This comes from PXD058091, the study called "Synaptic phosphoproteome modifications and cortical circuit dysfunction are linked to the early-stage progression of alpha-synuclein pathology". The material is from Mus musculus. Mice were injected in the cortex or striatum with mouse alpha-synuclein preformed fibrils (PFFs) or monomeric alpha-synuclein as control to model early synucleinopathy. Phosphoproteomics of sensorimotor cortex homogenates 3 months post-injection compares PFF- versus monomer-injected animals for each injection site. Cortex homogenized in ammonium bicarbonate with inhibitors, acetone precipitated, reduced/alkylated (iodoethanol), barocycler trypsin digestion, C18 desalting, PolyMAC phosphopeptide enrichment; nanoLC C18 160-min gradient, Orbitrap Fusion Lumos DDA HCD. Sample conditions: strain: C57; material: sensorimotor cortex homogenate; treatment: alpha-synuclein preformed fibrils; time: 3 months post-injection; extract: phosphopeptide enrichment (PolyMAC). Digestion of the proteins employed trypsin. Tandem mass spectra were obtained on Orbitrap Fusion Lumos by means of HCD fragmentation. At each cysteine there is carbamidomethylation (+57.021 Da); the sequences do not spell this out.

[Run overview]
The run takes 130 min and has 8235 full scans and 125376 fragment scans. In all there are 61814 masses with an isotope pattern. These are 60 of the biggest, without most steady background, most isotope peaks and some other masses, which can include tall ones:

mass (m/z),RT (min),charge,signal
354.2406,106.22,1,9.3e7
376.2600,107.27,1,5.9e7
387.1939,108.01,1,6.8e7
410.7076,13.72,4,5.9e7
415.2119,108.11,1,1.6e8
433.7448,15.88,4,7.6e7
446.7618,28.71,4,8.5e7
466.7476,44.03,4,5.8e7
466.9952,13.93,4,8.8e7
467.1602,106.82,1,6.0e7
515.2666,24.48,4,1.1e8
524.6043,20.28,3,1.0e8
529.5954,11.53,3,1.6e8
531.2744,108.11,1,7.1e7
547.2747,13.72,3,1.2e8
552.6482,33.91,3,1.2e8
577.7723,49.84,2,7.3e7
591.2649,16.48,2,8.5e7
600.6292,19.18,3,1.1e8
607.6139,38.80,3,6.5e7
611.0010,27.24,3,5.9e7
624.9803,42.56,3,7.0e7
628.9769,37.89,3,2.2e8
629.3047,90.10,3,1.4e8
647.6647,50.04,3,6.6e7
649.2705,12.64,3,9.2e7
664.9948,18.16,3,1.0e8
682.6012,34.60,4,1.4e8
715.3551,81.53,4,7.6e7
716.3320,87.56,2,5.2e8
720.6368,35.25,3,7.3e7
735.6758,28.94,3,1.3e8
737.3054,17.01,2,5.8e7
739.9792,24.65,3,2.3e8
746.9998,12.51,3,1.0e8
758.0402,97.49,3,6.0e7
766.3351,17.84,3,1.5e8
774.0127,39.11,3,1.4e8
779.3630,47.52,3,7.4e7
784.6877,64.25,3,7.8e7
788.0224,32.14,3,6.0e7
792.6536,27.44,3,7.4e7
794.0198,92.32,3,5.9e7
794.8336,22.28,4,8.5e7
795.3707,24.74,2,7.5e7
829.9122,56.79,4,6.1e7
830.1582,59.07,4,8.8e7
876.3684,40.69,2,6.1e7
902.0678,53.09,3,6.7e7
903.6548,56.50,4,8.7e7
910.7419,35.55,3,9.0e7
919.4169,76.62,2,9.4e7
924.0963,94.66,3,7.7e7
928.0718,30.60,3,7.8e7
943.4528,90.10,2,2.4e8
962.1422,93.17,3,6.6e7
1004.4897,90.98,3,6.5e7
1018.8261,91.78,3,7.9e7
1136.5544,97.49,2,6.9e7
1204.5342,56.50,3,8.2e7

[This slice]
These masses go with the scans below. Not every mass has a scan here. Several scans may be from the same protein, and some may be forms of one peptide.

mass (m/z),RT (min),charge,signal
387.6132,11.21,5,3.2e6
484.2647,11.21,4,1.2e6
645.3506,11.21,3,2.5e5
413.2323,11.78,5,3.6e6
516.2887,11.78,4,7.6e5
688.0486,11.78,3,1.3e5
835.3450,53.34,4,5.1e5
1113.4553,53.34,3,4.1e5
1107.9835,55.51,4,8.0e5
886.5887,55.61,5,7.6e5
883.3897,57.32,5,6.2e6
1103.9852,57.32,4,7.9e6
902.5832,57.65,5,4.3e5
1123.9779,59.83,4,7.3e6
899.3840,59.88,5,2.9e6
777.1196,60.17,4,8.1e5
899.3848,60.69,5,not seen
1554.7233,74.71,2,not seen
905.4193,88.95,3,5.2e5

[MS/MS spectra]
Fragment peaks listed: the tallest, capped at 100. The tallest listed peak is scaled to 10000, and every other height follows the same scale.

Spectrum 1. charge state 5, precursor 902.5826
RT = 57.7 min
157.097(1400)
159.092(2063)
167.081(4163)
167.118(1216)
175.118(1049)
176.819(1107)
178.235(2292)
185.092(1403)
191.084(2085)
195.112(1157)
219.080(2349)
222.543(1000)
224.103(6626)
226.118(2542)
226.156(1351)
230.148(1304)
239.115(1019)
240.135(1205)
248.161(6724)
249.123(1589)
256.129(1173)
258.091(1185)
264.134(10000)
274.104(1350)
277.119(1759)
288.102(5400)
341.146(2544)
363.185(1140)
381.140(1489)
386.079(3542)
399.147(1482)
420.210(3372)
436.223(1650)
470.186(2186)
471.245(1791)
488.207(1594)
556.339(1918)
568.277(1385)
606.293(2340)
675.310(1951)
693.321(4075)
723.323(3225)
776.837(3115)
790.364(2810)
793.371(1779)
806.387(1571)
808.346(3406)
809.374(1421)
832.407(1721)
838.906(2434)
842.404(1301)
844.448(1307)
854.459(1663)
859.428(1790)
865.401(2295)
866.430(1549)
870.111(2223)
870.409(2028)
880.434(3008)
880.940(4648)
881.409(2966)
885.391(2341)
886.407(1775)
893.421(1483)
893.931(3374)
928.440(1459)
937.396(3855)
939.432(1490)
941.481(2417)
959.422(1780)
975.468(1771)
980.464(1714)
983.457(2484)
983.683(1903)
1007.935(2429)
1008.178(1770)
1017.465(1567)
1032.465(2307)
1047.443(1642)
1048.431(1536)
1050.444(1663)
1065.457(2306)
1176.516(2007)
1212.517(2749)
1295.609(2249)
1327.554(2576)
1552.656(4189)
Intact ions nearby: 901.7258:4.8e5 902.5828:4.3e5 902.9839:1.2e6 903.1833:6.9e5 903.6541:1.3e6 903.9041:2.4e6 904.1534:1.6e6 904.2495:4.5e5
Peptide candidates:
1. M(ox)AS(ph)PPPSGPPSAAHTPFHQS(ph)PVEEKSEPQDFQEDSWGDTK	0.55
2. M(ox)AS(ph)PPPSGPPSAAHT(ph)PFHQSPVEEKSEPQDFQEDSWGDTK	0.20
3. M(ox)AS(ph)PPPSGPPS(ph)AAHTPFHQSPVEEKSEPQDFQEDSWGDTK	0.05
4. M(ox)AS(ph)PPPSGPPSAAHTPFHQSPVEEKS(ph)EPQDFQEDSWGDTK	0.05
Source protein: Microtubule-associated protein 1A (Map1a, Q9QYR6)
What each peak is for the leading candidate:
m/z 248.161: y2
m/z 288.102: b3-H3PO4
m/z 1552.656: y13
m/z 693.321: y6
m/z 937.396: y8
m/z 386.079: b3
m/z 808.346: y7
m/z 420.210: y4
m/z 723.323: b8-H3PO4
m/z 776.837: y13 2+
m/z 1212.517: y10
m/z 1327.554: y11
m/z 341.146: internal PQD
m/z 219.080: b2
m/z 606.293: y5
m/z 1065.457: y9
m/z 470.186: internal EPQD
m/z 191.084: a2
m/z 159.092: Imm-W
m/z 675.310: y6-H2O
m/z 436.223: internal PPPSG
m/z 1047.443: y9-H2O
m/z 1048.431: y9-NH3
m/z 274.104: internal GDT
m/z 230.148: y2-H2O
m/z 256.129: internal PSA
m/z 363.185: y3

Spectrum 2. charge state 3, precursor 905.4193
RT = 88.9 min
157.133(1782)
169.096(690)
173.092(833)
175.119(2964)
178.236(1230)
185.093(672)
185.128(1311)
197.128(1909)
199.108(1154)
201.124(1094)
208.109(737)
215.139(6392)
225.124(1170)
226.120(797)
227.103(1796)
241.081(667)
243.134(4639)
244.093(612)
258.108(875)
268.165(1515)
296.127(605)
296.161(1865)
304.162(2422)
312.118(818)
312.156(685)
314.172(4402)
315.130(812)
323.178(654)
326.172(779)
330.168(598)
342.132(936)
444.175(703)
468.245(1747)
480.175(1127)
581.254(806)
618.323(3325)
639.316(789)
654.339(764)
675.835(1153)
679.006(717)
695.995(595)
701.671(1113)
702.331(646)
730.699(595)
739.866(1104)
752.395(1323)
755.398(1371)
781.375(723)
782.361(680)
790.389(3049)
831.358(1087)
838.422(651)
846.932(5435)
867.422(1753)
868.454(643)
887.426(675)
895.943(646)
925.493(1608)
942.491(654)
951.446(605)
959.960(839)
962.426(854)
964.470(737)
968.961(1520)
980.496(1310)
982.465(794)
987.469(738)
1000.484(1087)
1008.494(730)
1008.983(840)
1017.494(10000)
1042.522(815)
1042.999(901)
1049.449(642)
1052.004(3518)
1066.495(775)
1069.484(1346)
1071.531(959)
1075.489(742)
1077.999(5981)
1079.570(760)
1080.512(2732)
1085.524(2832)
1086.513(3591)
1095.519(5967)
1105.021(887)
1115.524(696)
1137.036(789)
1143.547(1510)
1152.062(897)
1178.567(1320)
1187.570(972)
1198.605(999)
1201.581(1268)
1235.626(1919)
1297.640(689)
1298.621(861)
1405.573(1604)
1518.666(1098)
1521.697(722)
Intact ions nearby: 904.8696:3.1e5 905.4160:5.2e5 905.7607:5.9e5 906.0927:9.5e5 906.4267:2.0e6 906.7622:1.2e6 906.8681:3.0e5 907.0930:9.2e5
Peptide candidates:
1. ELALSS(ph)PEDLTQDFEELKREER	0.90
Source protein: Microtubule-associated protein 1A (Map1a, Q9QYR6)
What each peak is:
m/z 1017.494: y16 2+
m/z 215.139: a2
m/z 1095.519: y18-H3PO4 2+
m/z 846.932: y13 2+
m/z 243.134: b2
m/z 314.172: b3
m/z 1052.004: y17-H3PO4 2+
m/z 618.323: y9 2+
m/z 790.389: y12 2+
m/z 175.119: y1
m/z 304.162: y2
m/z 296.161: b3-H2O
m/z 227.103: internal PE
m/z 157.133: internal LA-CO
m/z 968.961: y15 2+
m/z 185.128: internal LA
m/z 225.124: b2-H2O
m/z 199.108: internal PE-CO
m/z 675.835: y10 2+
m/z 739.866: y11 2+
m/z 201.124: internal LS
m/z 1187.570: y20-H3PO4 2+
m/z 342.132: internal PED
m/z 1152.062: y19-H3PO4 2+
m/z 1008.983: y16-NH3 2+
m/z 959.960: y15-H2O 2+
m/z 1008.494: y16-H2O 2+
m/z 312.156: internal DLT-H2O
m/z 838.422: y13-NH3 2+
m/z 244.093: internal QD
m/z 330.168: internal DLT
Probably co-isolated: ADQELMTYSHDNIICGITSVSFSK, 3+, precursor 906.09. Ions: b3 315.130, b4 444.175, y4 468.245, y7 755.398, y9 925.493, y10 1085.524, b12 1405.573

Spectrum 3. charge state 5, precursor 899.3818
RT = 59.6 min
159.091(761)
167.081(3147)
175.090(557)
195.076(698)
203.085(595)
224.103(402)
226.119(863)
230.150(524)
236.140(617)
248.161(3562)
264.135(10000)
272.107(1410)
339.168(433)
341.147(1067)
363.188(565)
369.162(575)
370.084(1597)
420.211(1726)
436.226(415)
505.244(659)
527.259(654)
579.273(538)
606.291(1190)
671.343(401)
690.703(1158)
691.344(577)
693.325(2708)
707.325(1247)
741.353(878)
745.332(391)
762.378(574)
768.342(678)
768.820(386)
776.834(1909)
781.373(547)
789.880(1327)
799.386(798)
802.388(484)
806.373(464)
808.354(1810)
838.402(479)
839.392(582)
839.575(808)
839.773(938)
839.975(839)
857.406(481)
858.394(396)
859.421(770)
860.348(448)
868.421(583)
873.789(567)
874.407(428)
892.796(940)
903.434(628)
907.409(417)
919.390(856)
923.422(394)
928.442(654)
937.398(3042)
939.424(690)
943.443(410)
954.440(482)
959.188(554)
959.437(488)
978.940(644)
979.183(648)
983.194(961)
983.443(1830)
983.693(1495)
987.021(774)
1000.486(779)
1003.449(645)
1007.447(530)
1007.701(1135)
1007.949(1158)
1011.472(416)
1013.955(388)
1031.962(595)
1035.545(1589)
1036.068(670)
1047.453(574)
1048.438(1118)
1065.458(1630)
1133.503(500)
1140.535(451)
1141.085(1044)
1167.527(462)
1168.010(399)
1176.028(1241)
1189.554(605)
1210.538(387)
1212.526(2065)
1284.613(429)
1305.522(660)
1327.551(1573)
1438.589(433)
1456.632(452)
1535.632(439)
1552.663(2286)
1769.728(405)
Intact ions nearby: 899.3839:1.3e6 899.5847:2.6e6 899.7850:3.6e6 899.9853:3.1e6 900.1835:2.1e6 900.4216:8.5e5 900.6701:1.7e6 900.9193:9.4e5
Peptide candidates:
1. MAS(ph)PPPSGPPSAAHTPFHQS(ph)PVEEKSEPQDFQEDSWGDTK	0.70
2. MAS(ph)PPPSGPPSAAHT(ph)PFHQSPVEEKSEPQDFQEDSWGDTK	0.10
Source protein: Microtubule-associated protein 1A (Map1a, Q9QYR6), if the peptide is right
What each peak is for the leading candidate:
m/z 248.161: y2
m/z 937.398: y8
m/z 693.325: y6
m/z 1552.663: y13
m/z 1212.526: y10
m/z 776.834: y13 2+
m/z 808.354: y7
m/z 420.211: y4
m/z 1065.458: y9
m/z 370.084: b3
m/z 1327.551: y11
m/z 272.107: b3-H3PO4
m/z 707.325: b8-H3PO4
m/z 1176.028: y20 2+
m/z 606.291: y5
m/z 1048.438: y9-NH3
m/z 341.147: internal PQD
m/z 919.390: y8-H2O
m/z 159.091: Imm-W
m/z 203.085: b2
m/z 369.162: b4-H3PO4
m/z 1047.453: y9-H2O
m/z 363.188: y3
m/z 175.090: a2
m/z 230.150: y2-H2O
m/z 1167.527: y20-NH3 2+
m/z 1456.632: y24-H2O 2+
m/z 1535.632: y13-NH3
m/z 339.168: internal PPSG
m/z 1438.589: y12-NH3
m/z 1210.538: y21-H3PO4 2+

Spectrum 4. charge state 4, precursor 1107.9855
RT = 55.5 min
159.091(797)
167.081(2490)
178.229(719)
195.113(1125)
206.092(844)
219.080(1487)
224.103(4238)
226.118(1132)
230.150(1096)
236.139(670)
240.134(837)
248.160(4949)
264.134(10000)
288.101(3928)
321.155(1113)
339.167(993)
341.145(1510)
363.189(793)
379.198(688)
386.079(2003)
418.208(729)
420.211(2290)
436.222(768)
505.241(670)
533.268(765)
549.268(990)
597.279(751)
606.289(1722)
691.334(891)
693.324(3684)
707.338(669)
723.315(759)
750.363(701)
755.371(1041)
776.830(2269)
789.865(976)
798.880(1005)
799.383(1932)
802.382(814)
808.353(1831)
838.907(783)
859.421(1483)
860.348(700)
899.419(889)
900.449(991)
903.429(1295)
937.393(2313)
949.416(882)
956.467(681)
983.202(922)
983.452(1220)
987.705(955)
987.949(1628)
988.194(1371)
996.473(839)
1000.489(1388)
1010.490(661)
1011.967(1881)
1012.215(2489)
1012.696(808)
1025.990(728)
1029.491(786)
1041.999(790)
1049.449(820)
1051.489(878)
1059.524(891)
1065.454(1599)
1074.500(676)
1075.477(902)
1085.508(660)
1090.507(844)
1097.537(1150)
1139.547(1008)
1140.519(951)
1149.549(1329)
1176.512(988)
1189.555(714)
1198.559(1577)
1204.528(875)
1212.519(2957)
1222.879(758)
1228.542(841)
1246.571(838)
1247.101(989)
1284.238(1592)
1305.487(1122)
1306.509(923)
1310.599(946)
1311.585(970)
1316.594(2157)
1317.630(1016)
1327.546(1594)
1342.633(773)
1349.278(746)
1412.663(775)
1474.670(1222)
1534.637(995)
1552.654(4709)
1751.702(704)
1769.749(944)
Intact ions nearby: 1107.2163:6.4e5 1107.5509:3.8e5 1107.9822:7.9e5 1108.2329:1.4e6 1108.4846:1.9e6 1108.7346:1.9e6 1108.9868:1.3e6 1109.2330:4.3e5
Peptide candidates:
1. M(ox)AS(ph)PPPSGPPSAAHTPFHQSPVEEKSEPQDFQEDSWGDTK	0.85
Source protein: Microtubule-associated protein 1A (Map1a, Q9QYR6)
What each peak is:
m/z 248.160: y2
m/z 1552.654: y13
m/z 288.101: b3-H3PO4
m/z 693.324: y6
m/z 1212.519: y10
m/z 937.393: y8
m/z 420.211: y4
m/z 776.830: y13 2+
m/z 386.079: b3
m/z 808.353: y7
m/z 606.289: y5
m/z 1065.454: y9
m/z 1327.546: y11
m/z 341.145: internal PQD
m/z 219.080: b2
m/z 230.150: y2-H2O
m/z 1534.637: y13-H2O
m/z 339.167: internal PPSG
m/z 1075.477: b12-H3PO4
m/z 159.091: Imm-W
m/z 363.189: y3
m/z 436.222: internal PPPSG
m/z 723.315: b8-H3PO4
m/z 597.279: internal PFHQS
m/z 1751.702: y15-NH3
m/z 379.198: internal PPPS

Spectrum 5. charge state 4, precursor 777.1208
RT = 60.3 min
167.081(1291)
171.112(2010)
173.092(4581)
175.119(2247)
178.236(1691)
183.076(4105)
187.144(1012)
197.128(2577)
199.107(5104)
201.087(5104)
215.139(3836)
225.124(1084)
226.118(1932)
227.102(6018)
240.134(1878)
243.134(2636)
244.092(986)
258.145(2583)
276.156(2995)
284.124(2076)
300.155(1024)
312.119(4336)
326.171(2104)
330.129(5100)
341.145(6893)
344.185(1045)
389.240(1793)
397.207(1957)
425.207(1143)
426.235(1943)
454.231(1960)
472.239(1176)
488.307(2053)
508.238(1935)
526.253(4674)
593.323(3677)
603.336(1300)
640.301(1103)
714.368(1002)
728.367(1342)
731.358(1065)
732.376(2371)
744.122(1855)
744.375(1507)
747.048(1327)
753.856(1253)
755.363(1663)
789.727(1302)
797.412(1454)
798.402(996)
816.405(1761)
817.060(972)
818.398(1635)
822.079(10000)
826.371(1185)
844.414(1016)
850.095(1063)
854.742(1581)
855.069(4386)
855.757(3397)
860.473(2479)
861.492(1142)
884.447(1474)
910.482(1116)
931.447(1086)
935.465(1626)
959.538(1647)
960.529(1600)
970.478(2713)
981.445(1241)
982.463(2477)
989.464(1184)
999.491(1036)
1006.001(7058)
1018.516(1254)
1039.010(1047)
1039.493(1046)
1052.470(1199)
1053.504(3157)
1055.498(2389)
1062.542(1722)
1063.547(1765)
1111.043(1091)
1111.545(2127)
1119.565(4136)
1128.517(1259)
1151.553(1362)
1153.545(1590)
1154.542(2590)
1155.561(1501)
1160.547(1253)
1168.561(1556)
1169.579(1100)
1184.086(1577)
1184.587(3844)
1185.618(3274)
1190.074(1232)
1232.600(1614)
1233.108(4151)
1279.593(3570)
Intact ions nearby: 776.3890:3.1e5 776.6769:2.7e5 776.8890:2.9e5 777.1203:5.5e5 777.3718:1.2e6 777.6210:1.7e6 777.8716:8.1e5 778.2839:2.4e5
Peptide candidates:
1. EAELTPENIAAAREES(ph)EPEVKEDVIEK	0.99
Source protein: Microtubule-associated protein 1A (Map1a, Q9QYR6)
What each peak is:
m/z 1006.001: y18-H3PO4 2+
m/z 341.145: internal PEN
m/z 201.087: b2
m/z 330.129: b3
m/z 526.253: b5-H2O
m/z 173.092: a2
m/z 855.069: y22 3+ iso1
m/z 312.119: b3-H2O
m/z 1233.108: y22-H3PO4 2+ iso1
m/z 1119.565: y20-H3PO4 2+
m/z 183.076: b2-H2O
m/z 1184.587: y21-H3PO4 2+ iso1
m/z 593.323: y10 2+
m/z 1185.618: y10
m/z 276.156: y2
m/z 970.478: y17-H3PO4 2+
m/z 258.145: y2-H2O
m/z 860.473: y7
m/z 732.376: y6
m/z 1111.545: y19 2+
m/z 326.171: internal PEV
m/z 488.307: y4
m/z 454.231: internal PENI
m/z 389.240: y3
m/z 1062.542: y19-H3PO4 2+
m/z 959.538: y8
m/z 1232.600: y22-H3PO4 2+
m/z 854.742: y22 3+
m/z 1184.086: y21-H3PO4 2+
m/z 1168.561: y20 2+
m/z 603.336: y5
m/z 472.239: internal VKED
m/z 425.207: b4-H2O
m/z 344.185: internal ELT
m/z 714.368: y6-H2O

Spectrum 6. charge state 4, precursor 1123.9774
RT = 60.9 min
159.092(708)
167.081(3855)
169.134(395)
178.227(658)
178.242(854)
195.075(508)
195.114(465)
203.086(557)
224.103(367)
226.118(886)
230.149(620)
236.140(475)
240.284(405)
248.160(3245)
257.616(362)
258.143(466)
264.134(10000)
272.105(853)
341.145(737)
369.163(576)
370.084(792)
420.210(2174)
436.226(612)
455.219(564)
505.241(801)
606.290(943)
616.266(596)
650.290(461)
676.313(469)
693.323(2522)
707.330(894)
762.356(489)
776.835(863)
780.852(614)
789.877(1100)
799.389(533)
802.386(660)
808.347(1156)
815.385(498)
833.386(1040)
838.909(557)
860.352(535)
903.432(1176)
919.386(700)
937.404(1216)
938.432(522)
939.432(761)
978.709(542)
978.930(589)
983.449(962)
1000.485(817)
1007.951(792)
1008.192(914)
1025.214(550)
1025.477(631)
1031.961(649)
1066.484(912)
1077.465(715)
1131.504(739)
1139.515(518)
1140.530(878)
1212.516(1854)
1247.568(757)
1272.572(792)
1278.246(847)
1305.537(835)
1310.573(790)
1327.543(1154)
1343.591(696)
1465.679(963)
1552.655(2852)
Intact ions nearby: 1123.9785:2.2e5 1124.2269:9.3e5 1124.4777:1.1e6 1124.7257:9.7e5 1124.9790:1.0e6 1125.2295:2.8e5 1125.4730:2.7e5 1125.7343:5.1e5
Peptide candidates:
1. MAS(ph)PPPSGPPSAAHTPFHQS(ph)PVEEKSEPQDFQEDSWGDTK	0.45
2. MAS(ph)PPPSGPPSAAHT(ph)PFHQSPVEEKSEPQDFQEDSWGDTK	0.15
3. MAS(ph)PPPSGPPSAAHTPFHQSPVEEKS(ph)EPQDFQEDSWGDTK	0.15
4. MAS(ph)PPPSGPPS(ph)AAHTPFHQSPVEEKSEPQDFQEDSWGDTK	0.05
Source protein: Microtubule-associated protein 1A (Map1a, Q9QYR6)
What each peak is for the leading candidate:
m/z 248.160: y2
m/z 1552.655: y13
m/z 693.323: y6
m/z 420.210: y4
m/z 1212.516: y10
m/z 937.404: y8
m/z 808.347: y7
m/z 1327.543: y11
m/z 1465.679: b16-H3PO4
m/z 606.290: y5
m/z 707.330: b8-H3PO4
m/z 776.835: y13 2+
m/z 272.105: b3-H3PO4
m/z 370.084: b3
m/z 1310.573: y35 3+
m/z 939.432: b19-H3PO4 2+
m/z 341.145: internal PQD
m/z 159.092: Imm-W
m/z 919.386: y8-H2O
m/z 230.149: y2-H2O
m/z 369.163: b4-H3PO4
m/z 203.086: b2
m/z 650.290: b7-H3PO4

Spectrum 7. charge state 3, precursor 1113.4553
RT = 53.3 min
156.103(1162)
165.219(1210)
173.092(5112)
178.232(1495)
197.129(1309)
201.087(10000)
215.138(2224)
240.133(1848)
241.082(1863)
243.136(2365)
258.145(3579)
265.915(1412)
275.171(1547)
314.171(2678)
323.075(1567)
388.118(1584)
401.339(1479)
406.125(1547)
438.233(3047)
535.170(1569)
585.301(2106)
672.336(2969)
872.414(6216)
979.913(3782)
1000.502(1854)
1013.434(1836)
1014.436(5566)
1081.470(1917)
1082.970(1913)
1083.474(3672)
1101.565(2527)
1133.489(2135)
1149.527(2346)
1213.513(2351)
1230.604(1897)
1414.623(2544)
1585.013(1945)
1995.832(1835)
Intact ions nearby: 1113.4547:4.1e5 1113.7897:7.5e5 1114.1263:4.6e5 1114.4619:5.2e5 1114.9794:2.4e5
Peptide candidates:
1. AELEEM(ox)EEVHPS(ph)DEEEEETKAESFYQK	0.90
Source protein: Microtubule-associated protein 1A (Map1a, Q9QYR6)
What each peak is:
m/z 201.087: b2
m/z 872.414: y7
m/z 1014.436: y17-H3PO4 2+
m/z 173.092: a2
m/z 1083.474: y18-H3PO4 2+ iso1
m/z 258.145: y2-NH3
m/z 438.233: y3
m/z 672.336: y5
m/z 314.171: b3
m/z 1101.565: y9
m/z 1213.513: b10
m/z 585.301: y4
m/z 1082.970: y18-H3PO4 2+
m/z 1230.604: y10
m/z 1000.502: y8
m/z 388.118: internal EEM(ox)-H2O
m/z 535.170: internal EEM(ox)E
m/z 275.171: y2
m/z 406.125: internal EEM(ox)

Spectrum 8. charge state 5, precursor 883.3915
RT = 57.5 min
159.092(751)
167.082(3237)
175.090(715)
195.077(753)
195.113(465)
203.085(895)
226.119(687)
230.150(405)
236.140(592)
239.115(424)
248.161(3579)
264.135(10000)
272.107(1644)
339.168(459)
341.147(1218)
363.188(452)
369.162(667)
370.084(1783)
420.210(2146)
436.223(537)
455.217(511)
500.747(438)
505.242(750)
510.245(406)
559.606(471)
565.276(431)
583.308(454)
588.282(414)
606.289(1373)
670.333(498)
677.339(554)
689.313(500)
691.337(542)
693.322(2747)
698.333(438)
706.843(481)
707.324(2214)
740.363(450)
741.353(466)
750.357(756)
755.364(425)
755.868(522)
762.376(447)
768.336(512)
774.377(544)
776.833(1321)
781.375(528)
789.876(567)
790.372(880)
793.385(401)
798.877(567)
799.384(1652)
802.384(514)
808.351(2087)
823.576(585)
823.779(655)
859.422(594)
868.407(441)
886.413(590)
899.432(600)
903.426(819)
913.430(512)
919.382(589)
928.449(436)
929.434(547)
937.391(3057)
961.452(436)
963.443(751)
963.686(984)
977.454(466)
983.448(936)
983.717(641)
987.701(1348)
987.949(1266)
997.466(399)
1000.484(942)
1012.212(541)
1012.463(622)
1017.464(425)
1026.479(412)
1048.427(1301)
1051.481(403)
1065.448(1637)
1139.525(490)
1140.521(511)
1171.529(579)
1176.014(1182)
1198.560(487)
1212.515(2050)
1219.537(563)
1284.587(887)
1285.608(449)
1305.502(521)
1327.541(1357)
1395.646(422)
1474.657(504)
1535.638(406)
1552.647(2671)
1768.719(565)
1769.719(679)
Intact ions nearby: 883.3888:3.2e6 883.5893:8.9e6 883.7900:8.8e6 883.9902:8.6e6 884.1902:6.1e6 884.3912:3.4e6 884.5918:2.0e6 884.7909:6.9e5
Relative to scan 4, this peptide measures about 15.99 Da lighter. Shared peaks include that scan's y6, y7, y8, y9, y10, y11, y13 and y13 2+. Moved by the same mass: scan 4's b2 to 203.085, b3 to 370.084.
Peptide candidates:
1. MAS(ph)PPPSGPPSAAHTPFHQSPVEEKSEPQDFQEDSWGDTK	0.85
Source protein: Microtubule-associated protein 1A (Map1a, Q9QYR6)
What each peak is:
m/z 248.161: y2
m/z 937.391: y8
m/z 693.322: y6
m/z 1552.647: y13
m/z 707.324: b8-H3PO4
m/z 420.210: y4
m/z 808.351: y7
m/z 1212.515: y10
m/z 370.084: b3
m/z 272.107: b3-H3PO4
m/z 1065.448: y9
m/z 606.289: y5
m/z 1327.541: y11
m/z 776.833: y13 2+
m/z 1048.427: y9-NH3
m/z 341.147: internal PQD
m/z 1176.014: y20 2+
m/z 203.085: b2
m/z 159.092: Imm-W
m/z 175.090: a2
m/z 226.119: internal PQ
m/z 1769.719: y15 iso1
m/z 369.162: b4-H3PO4
m/z 919.382: y8-H2O
m/z 1768.719: y15
m/z 1219.537: y21 2+
m/z 436.223: internal PPPSG
m/z 455.217: internal PVEE
m/z 195.113: internal PP
m/z 339.168: internal PPSG
m/z 583.308: internal PVEEK
m/z 363.188: y3
m/z 565.276: internal PSAAHT
m/z 239.115: internal HT
m/z 588.282: y5-H2O
m/z 510.245: internal PFHQ
m/z 1535.638: y13-NH3
m/z 230.150: y2-H2O

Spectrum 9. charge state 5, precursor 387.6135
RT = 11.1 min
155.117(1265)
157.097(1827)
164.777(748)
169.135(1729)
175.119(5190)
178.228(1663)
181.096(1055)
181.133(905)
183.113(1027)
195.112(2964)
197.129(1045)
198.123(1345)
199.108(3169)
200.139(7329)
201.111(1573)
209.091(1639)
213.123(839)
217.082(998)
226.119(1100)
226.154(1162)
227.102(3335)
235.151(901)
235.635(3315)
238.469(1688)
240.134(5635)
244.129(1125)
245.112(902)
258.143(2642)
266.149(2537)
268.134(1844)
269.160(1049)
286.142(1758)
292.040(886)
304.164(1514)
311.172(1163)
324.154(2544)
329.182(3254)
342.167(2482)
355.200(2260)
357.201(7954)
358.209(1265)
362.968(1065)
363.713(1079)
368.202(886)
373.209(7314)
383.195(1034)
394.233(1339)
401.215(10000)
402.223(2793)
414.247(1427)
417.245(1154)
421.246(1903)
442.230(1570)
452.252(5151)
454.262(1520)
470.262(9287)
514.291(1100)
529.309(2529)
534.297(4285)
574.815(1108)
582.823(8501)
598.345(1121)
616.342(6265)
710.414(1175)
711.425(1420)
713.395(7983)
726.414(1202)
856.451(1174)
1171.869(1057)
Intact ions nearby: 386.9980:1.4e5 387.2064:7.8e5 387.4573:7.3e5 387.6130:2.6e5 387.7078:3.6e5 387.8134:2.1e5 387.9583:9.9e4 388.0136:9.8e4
Peptide candidates:
1. AKEPSEKPPEKPSKPER	0.99
Source protein: Microtubule-associated protein 1A (Map1a, Q9QYR6)
What each peak is:
m/z 401.215: y3
m/z 582.823: y10 2+
m/z 713.395: y6
m/z 357.201: y6 2+
m/z 200.139: b2
m/z 616.342: y5
m/z 240.134: internal KE-H2O
m/z 175.119: y1
m/z 452.252: internal EKPP
m/z 534.297: y9 2+
m/z 227.102: internal EP
m/z 329.182: b3
m/z 199.108: internal EP-CO
m/z 195.112: internal PP
m/z 258.143: internal KE
m/z 324.154: internal PPE
m/z 529.309: y4
m/z 355.200: internal KEP
m/z 421.246: y7 2+
m/z 238.469: y6 3+
m/z 209.091: internal EP-H2O
m/z 201.111: y3 2+
m/z 442.230: internal KEPS
m/z 304.164: y2
m/z 311.172: b3-H2O
m/z 226.154: internal KP
m/z 183.113: b2-NH3
m/z 217.082: internal SE

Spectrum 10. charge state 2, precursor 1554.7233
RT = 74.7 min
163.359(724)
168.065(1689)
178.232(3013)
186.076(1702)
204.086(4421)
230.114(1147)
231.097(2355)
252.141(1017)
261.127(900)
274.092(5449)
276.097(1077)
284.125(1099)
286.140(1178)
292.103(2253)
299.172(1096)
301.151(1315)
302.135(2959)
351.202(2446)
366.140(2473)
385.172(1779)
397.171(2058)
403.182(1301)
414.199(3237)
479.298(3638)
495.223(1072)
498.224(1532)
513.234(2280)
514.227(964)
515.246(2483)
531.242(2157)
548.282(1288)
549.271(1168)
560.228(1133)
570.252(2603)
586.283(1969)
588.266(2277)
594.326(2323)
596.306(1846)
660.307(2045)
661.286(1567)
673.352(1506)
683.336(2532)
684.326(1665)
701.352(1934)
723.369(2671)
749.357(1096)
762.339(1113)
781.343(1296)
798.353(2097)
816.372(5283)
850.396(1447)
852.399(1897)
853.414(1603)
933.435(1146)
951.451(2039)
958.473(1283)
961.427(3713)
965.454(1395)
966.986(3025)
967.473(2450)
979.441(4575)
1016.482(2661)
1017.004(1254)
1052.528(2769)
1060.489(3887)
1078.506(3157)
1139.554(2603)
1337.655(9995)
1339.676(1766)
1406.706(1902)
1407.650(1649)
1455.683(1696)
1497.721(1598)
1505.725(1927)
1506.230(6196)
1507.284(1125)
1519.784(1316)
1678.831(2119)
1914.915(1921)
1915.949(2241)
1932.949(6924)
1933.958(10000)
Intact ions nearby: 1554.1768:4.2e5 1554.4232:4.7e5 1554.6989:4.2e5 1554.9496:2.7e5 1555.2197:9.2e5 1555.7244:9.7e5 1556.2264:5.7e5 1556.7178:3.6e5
Peptide candidates:
1. TEATQGLDYVPSAGTIS(ph)PTSSLEEDKGFK	0.90
2. TEATQGLDYVPS(ph)AGTISPTSSLEEDKGFK	0.05
3. TEATQGLDYVPSAGT(ph)ISPTSSLEEDKGFK	0.05
Source protein: Microtubule-associated protein 1A (Map1a, Q9QYR6)
What each peak is for the leading candidate:
m/z 1933.958: y19-H3PO4 iso1
m/z 1337.655: y12
m/z 1932.949: y19-H3PO4
m/z 1506.230: parent-H3PO4 2+ iso1
m/z 816.372: b8
m/z 979.441: b9
m/z 1060.489: b10-H2O
m/z 961.427: b9-H2O
m/z 479.298: y4
m/z 414.199: internal QGLD
m/z 1078.506: b10
m/z 966.986: y19-H3PO4 2+
m/z 302.135: b3
m/z 1052.528: y9
m/z 723.369: y6
m/z 570.252: b6-H2O
m/z 1139.554: y10
m/z 683.336: b7-H2O
m/z 351.202: y3
m/z 231.097: b2
m/z 594.326: y5
m/z 513.234: b5-H2O
m/z 588.266: b6
m/z 531.242: b5
m/z 798.353: b8-H2O
m/z 701.352: b7
m/z 1505.725: parent-H3PO4 2+
m/z 852.399: y7
m/z 385.172: b4-H2O
m/z 684.326: b7-NH3
m/z 673.352: a7
m/z 1519.784: y14-H3PO4
m/z 301.151: internal ATQ
m/z 403.182: b4
m/z 286.140: internal GLD
m/z 230.114: internal TQ
m/z 284.125: b3-H2O
m/z 299.172: internal QGL

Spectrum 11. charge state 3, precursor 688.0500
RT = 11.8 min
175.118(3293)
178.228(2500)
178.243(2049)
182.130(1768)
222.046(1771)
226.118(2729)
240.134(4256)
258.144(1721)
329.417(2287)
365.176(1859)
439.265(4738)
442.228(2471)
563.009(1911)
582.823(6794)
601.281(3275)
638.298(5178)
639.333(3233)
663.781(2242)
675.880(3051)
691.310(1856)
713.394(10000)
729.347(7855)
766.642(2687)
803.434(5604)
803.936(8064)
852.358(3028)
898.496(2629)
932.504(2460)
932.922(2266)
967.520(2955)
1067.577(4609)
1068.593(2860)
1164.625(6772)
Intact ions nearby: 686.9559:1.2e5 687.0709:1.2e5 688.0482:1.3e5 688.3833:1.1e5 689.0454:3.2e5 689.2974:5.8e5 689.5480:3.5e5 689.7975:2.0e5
Against scan 9, the neutral mass is about 128.10 Da heavier. The peaks in common include scan 9's y1, y6 and y10 2+.
Peptide candidates:
1. KAKEPSEKPPEKPSKPER	0.90
Source protein: Microtubule-associated protein 1A (Map1a, Q9QYR6)
What each peak is:
m/z 713.394: y6
m/z 803.936: y14 2+ iso1
m/z 582.823: y10 2+
m/z 1164.625: y10
m/z 803.434: y14 2+
m/z 439.265: b4-H2O
m/z 1067.577: y9
m/z 240.134: internal KE-H2O
m/z 175.118: y1
m/z 967.520: y17 2+
m/z 898.496: b8
m/z 442.228: internal KEPS
m/z 182.130: b2-H2O
m/z 258.144: internal KE

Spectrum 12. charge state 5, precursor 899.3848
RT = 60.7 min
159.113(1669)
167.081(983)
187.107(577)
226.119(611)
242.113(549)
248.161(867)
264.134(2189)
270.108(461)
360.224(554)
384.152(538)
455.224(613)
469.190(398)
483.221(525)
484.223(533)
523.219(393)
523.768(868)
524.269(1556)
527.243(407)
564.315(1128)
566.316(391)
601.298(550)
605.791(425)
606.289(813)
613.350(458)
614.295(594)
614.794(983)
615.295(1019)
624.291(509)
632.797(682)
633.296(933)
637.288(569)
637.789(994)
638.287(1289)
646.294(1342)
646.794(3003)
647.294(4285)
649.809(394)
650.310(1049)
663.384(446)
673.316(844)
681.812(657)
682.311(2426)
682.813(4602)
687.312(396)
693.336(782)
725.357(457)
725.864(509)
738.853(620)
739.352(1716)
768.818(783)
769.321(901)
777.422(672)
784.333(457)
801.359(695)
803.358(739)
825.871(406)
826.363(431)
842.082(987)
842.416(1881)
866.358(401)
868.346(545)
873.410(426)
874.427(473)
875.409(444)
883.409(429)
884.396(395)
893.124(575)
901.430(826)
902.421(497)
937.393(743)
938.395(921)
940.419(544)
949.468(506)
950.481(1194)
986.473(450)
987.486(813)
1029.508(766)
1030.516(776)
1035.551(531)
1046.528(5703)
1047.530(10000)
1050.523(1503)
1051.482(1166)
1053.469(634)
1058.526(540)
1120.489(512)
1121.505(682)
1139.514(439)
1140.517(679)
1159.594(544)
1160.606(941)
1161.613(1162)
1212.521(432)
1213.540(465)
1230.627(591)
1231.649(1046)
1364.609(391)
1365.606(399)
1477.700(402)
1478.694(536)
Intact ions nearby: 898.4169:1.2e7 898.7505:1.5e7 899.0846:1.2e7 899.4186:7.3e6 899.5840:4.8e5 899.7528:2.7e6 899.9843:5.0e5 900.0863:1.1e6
Peptide candidates:
1. MASPPPSGPPSAAHT(ph)PFHQS(ph)PVEEKSEPQDFQEDSWGDTK	0.15
2. MASPPPS(ph)GPPSAAHTPFHQS(ph)PVEEKSEPQDFQEDSWGDTK	0.10
3. MASPPPSGPPSAAHT(ph)PFHQSPVEEKS(ph)EPQDFQEDSWGDTK	0.05
4. MASPPPSGPPS(ph)AAHTPFHQS(ph)PVEEKSEPQDFQEDSWGDTK	0.05
Source protein: Microtubule-associated protein 1A (Map1a, Q9QYR6), if the peptide is right
What each peak is for the leading candidate:
m/z 248.161: y2
m/z 901.430: b10-H2O
m/z 606.289: y5
m/z 937.393: y8
m/z 484.223: b5
m/z 875.409: b18-H3PO4 2+
m/z 1212.521: y10
m/z 866.358: b24 3+

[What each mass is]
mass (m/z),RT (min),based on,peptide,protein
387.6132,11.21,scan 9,AKEPSEKPPEKPSKPER,Map1a
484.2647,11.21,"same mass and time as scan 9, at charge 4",AKEPSEKPPEKPSKPER,Map1a
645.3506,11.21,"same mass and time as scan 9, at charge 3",AKEPSEKPPEKPSKPER,Map1a
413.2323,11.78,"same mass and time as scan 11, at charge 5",KAKEPSEKPPEKPSKPER,Map1a
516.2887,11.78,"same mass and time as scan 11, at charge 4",KAKEPSEKPPEKPSKPER,Map1a
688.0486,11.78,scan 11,KAKEPSEKPPEKPSKPER,Map1a
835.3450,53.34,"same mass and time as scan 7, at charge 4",AELEEM(ox)EEVHPS(ph)DEEEEETKAESFYQK,Map1a
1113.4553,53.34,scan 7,AELEEM(ox)EEVHPS(ph)DEEEEETKAESFYQK,Map1a
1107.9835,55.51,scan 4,M(ox)AS(ph)PPPSGPPSAAHTPFHQSPVEEKSEPQDFQEDSWGDTK,Map1a
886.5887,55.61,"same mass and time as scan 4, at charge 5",M(ox)AS(ph)PPPSGPPSAAHTPFHQSPVEEKSEPQDFQEDSWGDTK,Map1a
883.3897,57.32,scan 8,MAS(ph)PPPSGPPSAAHTPFHQSPVEEKSEPQDFQEDSWGDTK,Map1a
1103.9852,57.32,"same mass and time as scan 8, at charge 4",MAS(ph)PPPSGPPSAAHTPFHQSPVEEKSEPQDFQEDSWGDTK,Map1a
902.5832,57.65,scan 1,M(ox)AS(ph)PPPSGPPSAAHTPFHQS(ph)PVEEKSEPQDFQEDSWGDTK (site uncertain),Map1a
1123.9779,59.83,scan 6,MAS(ph)PPPSGPPSAAHTPFHQS(ph)PVEEKSEPQDFQEDSWGDTK (site uncertain),Map1a
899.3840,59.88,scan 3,MAS(ph)PPPSGPPSAAHTPFHQS(ph)PVEEKSEPQDFQEDSWGDTK (uncertain),"Map1a, if the peptide is right"
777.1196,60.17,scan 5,EAELTPENIAAAREES(ph)EPEVKEDVIEK,Map1a
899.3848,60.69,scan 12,MASPPPSGPPSAAHT(ph)PFHQS(ph)PVEEKSEPQDFQEDSWGDTK (only a guess),"Map1a, if the peptide is right"
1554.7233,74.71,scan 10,TEATQGLDYVPSAGTIS(ph)PTSSLEEDKGFK (site uncertain),Map1a
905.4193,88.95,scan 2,ELALSS(ph)PEDLTQDFEELKREER,Map1a

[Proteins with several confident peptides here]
- Scans 1, 2, 4, 5, 6, 7, 8, 9, 10 and 11: 7 peptides of Microtubule-associated protein 1A (Map1a, Q9QYR6). These scans cover residues 362-379, 522-543, 629-682, 879-907 and 989-1028 of its 2776 residues. Scans 3 and 12 may belong here too.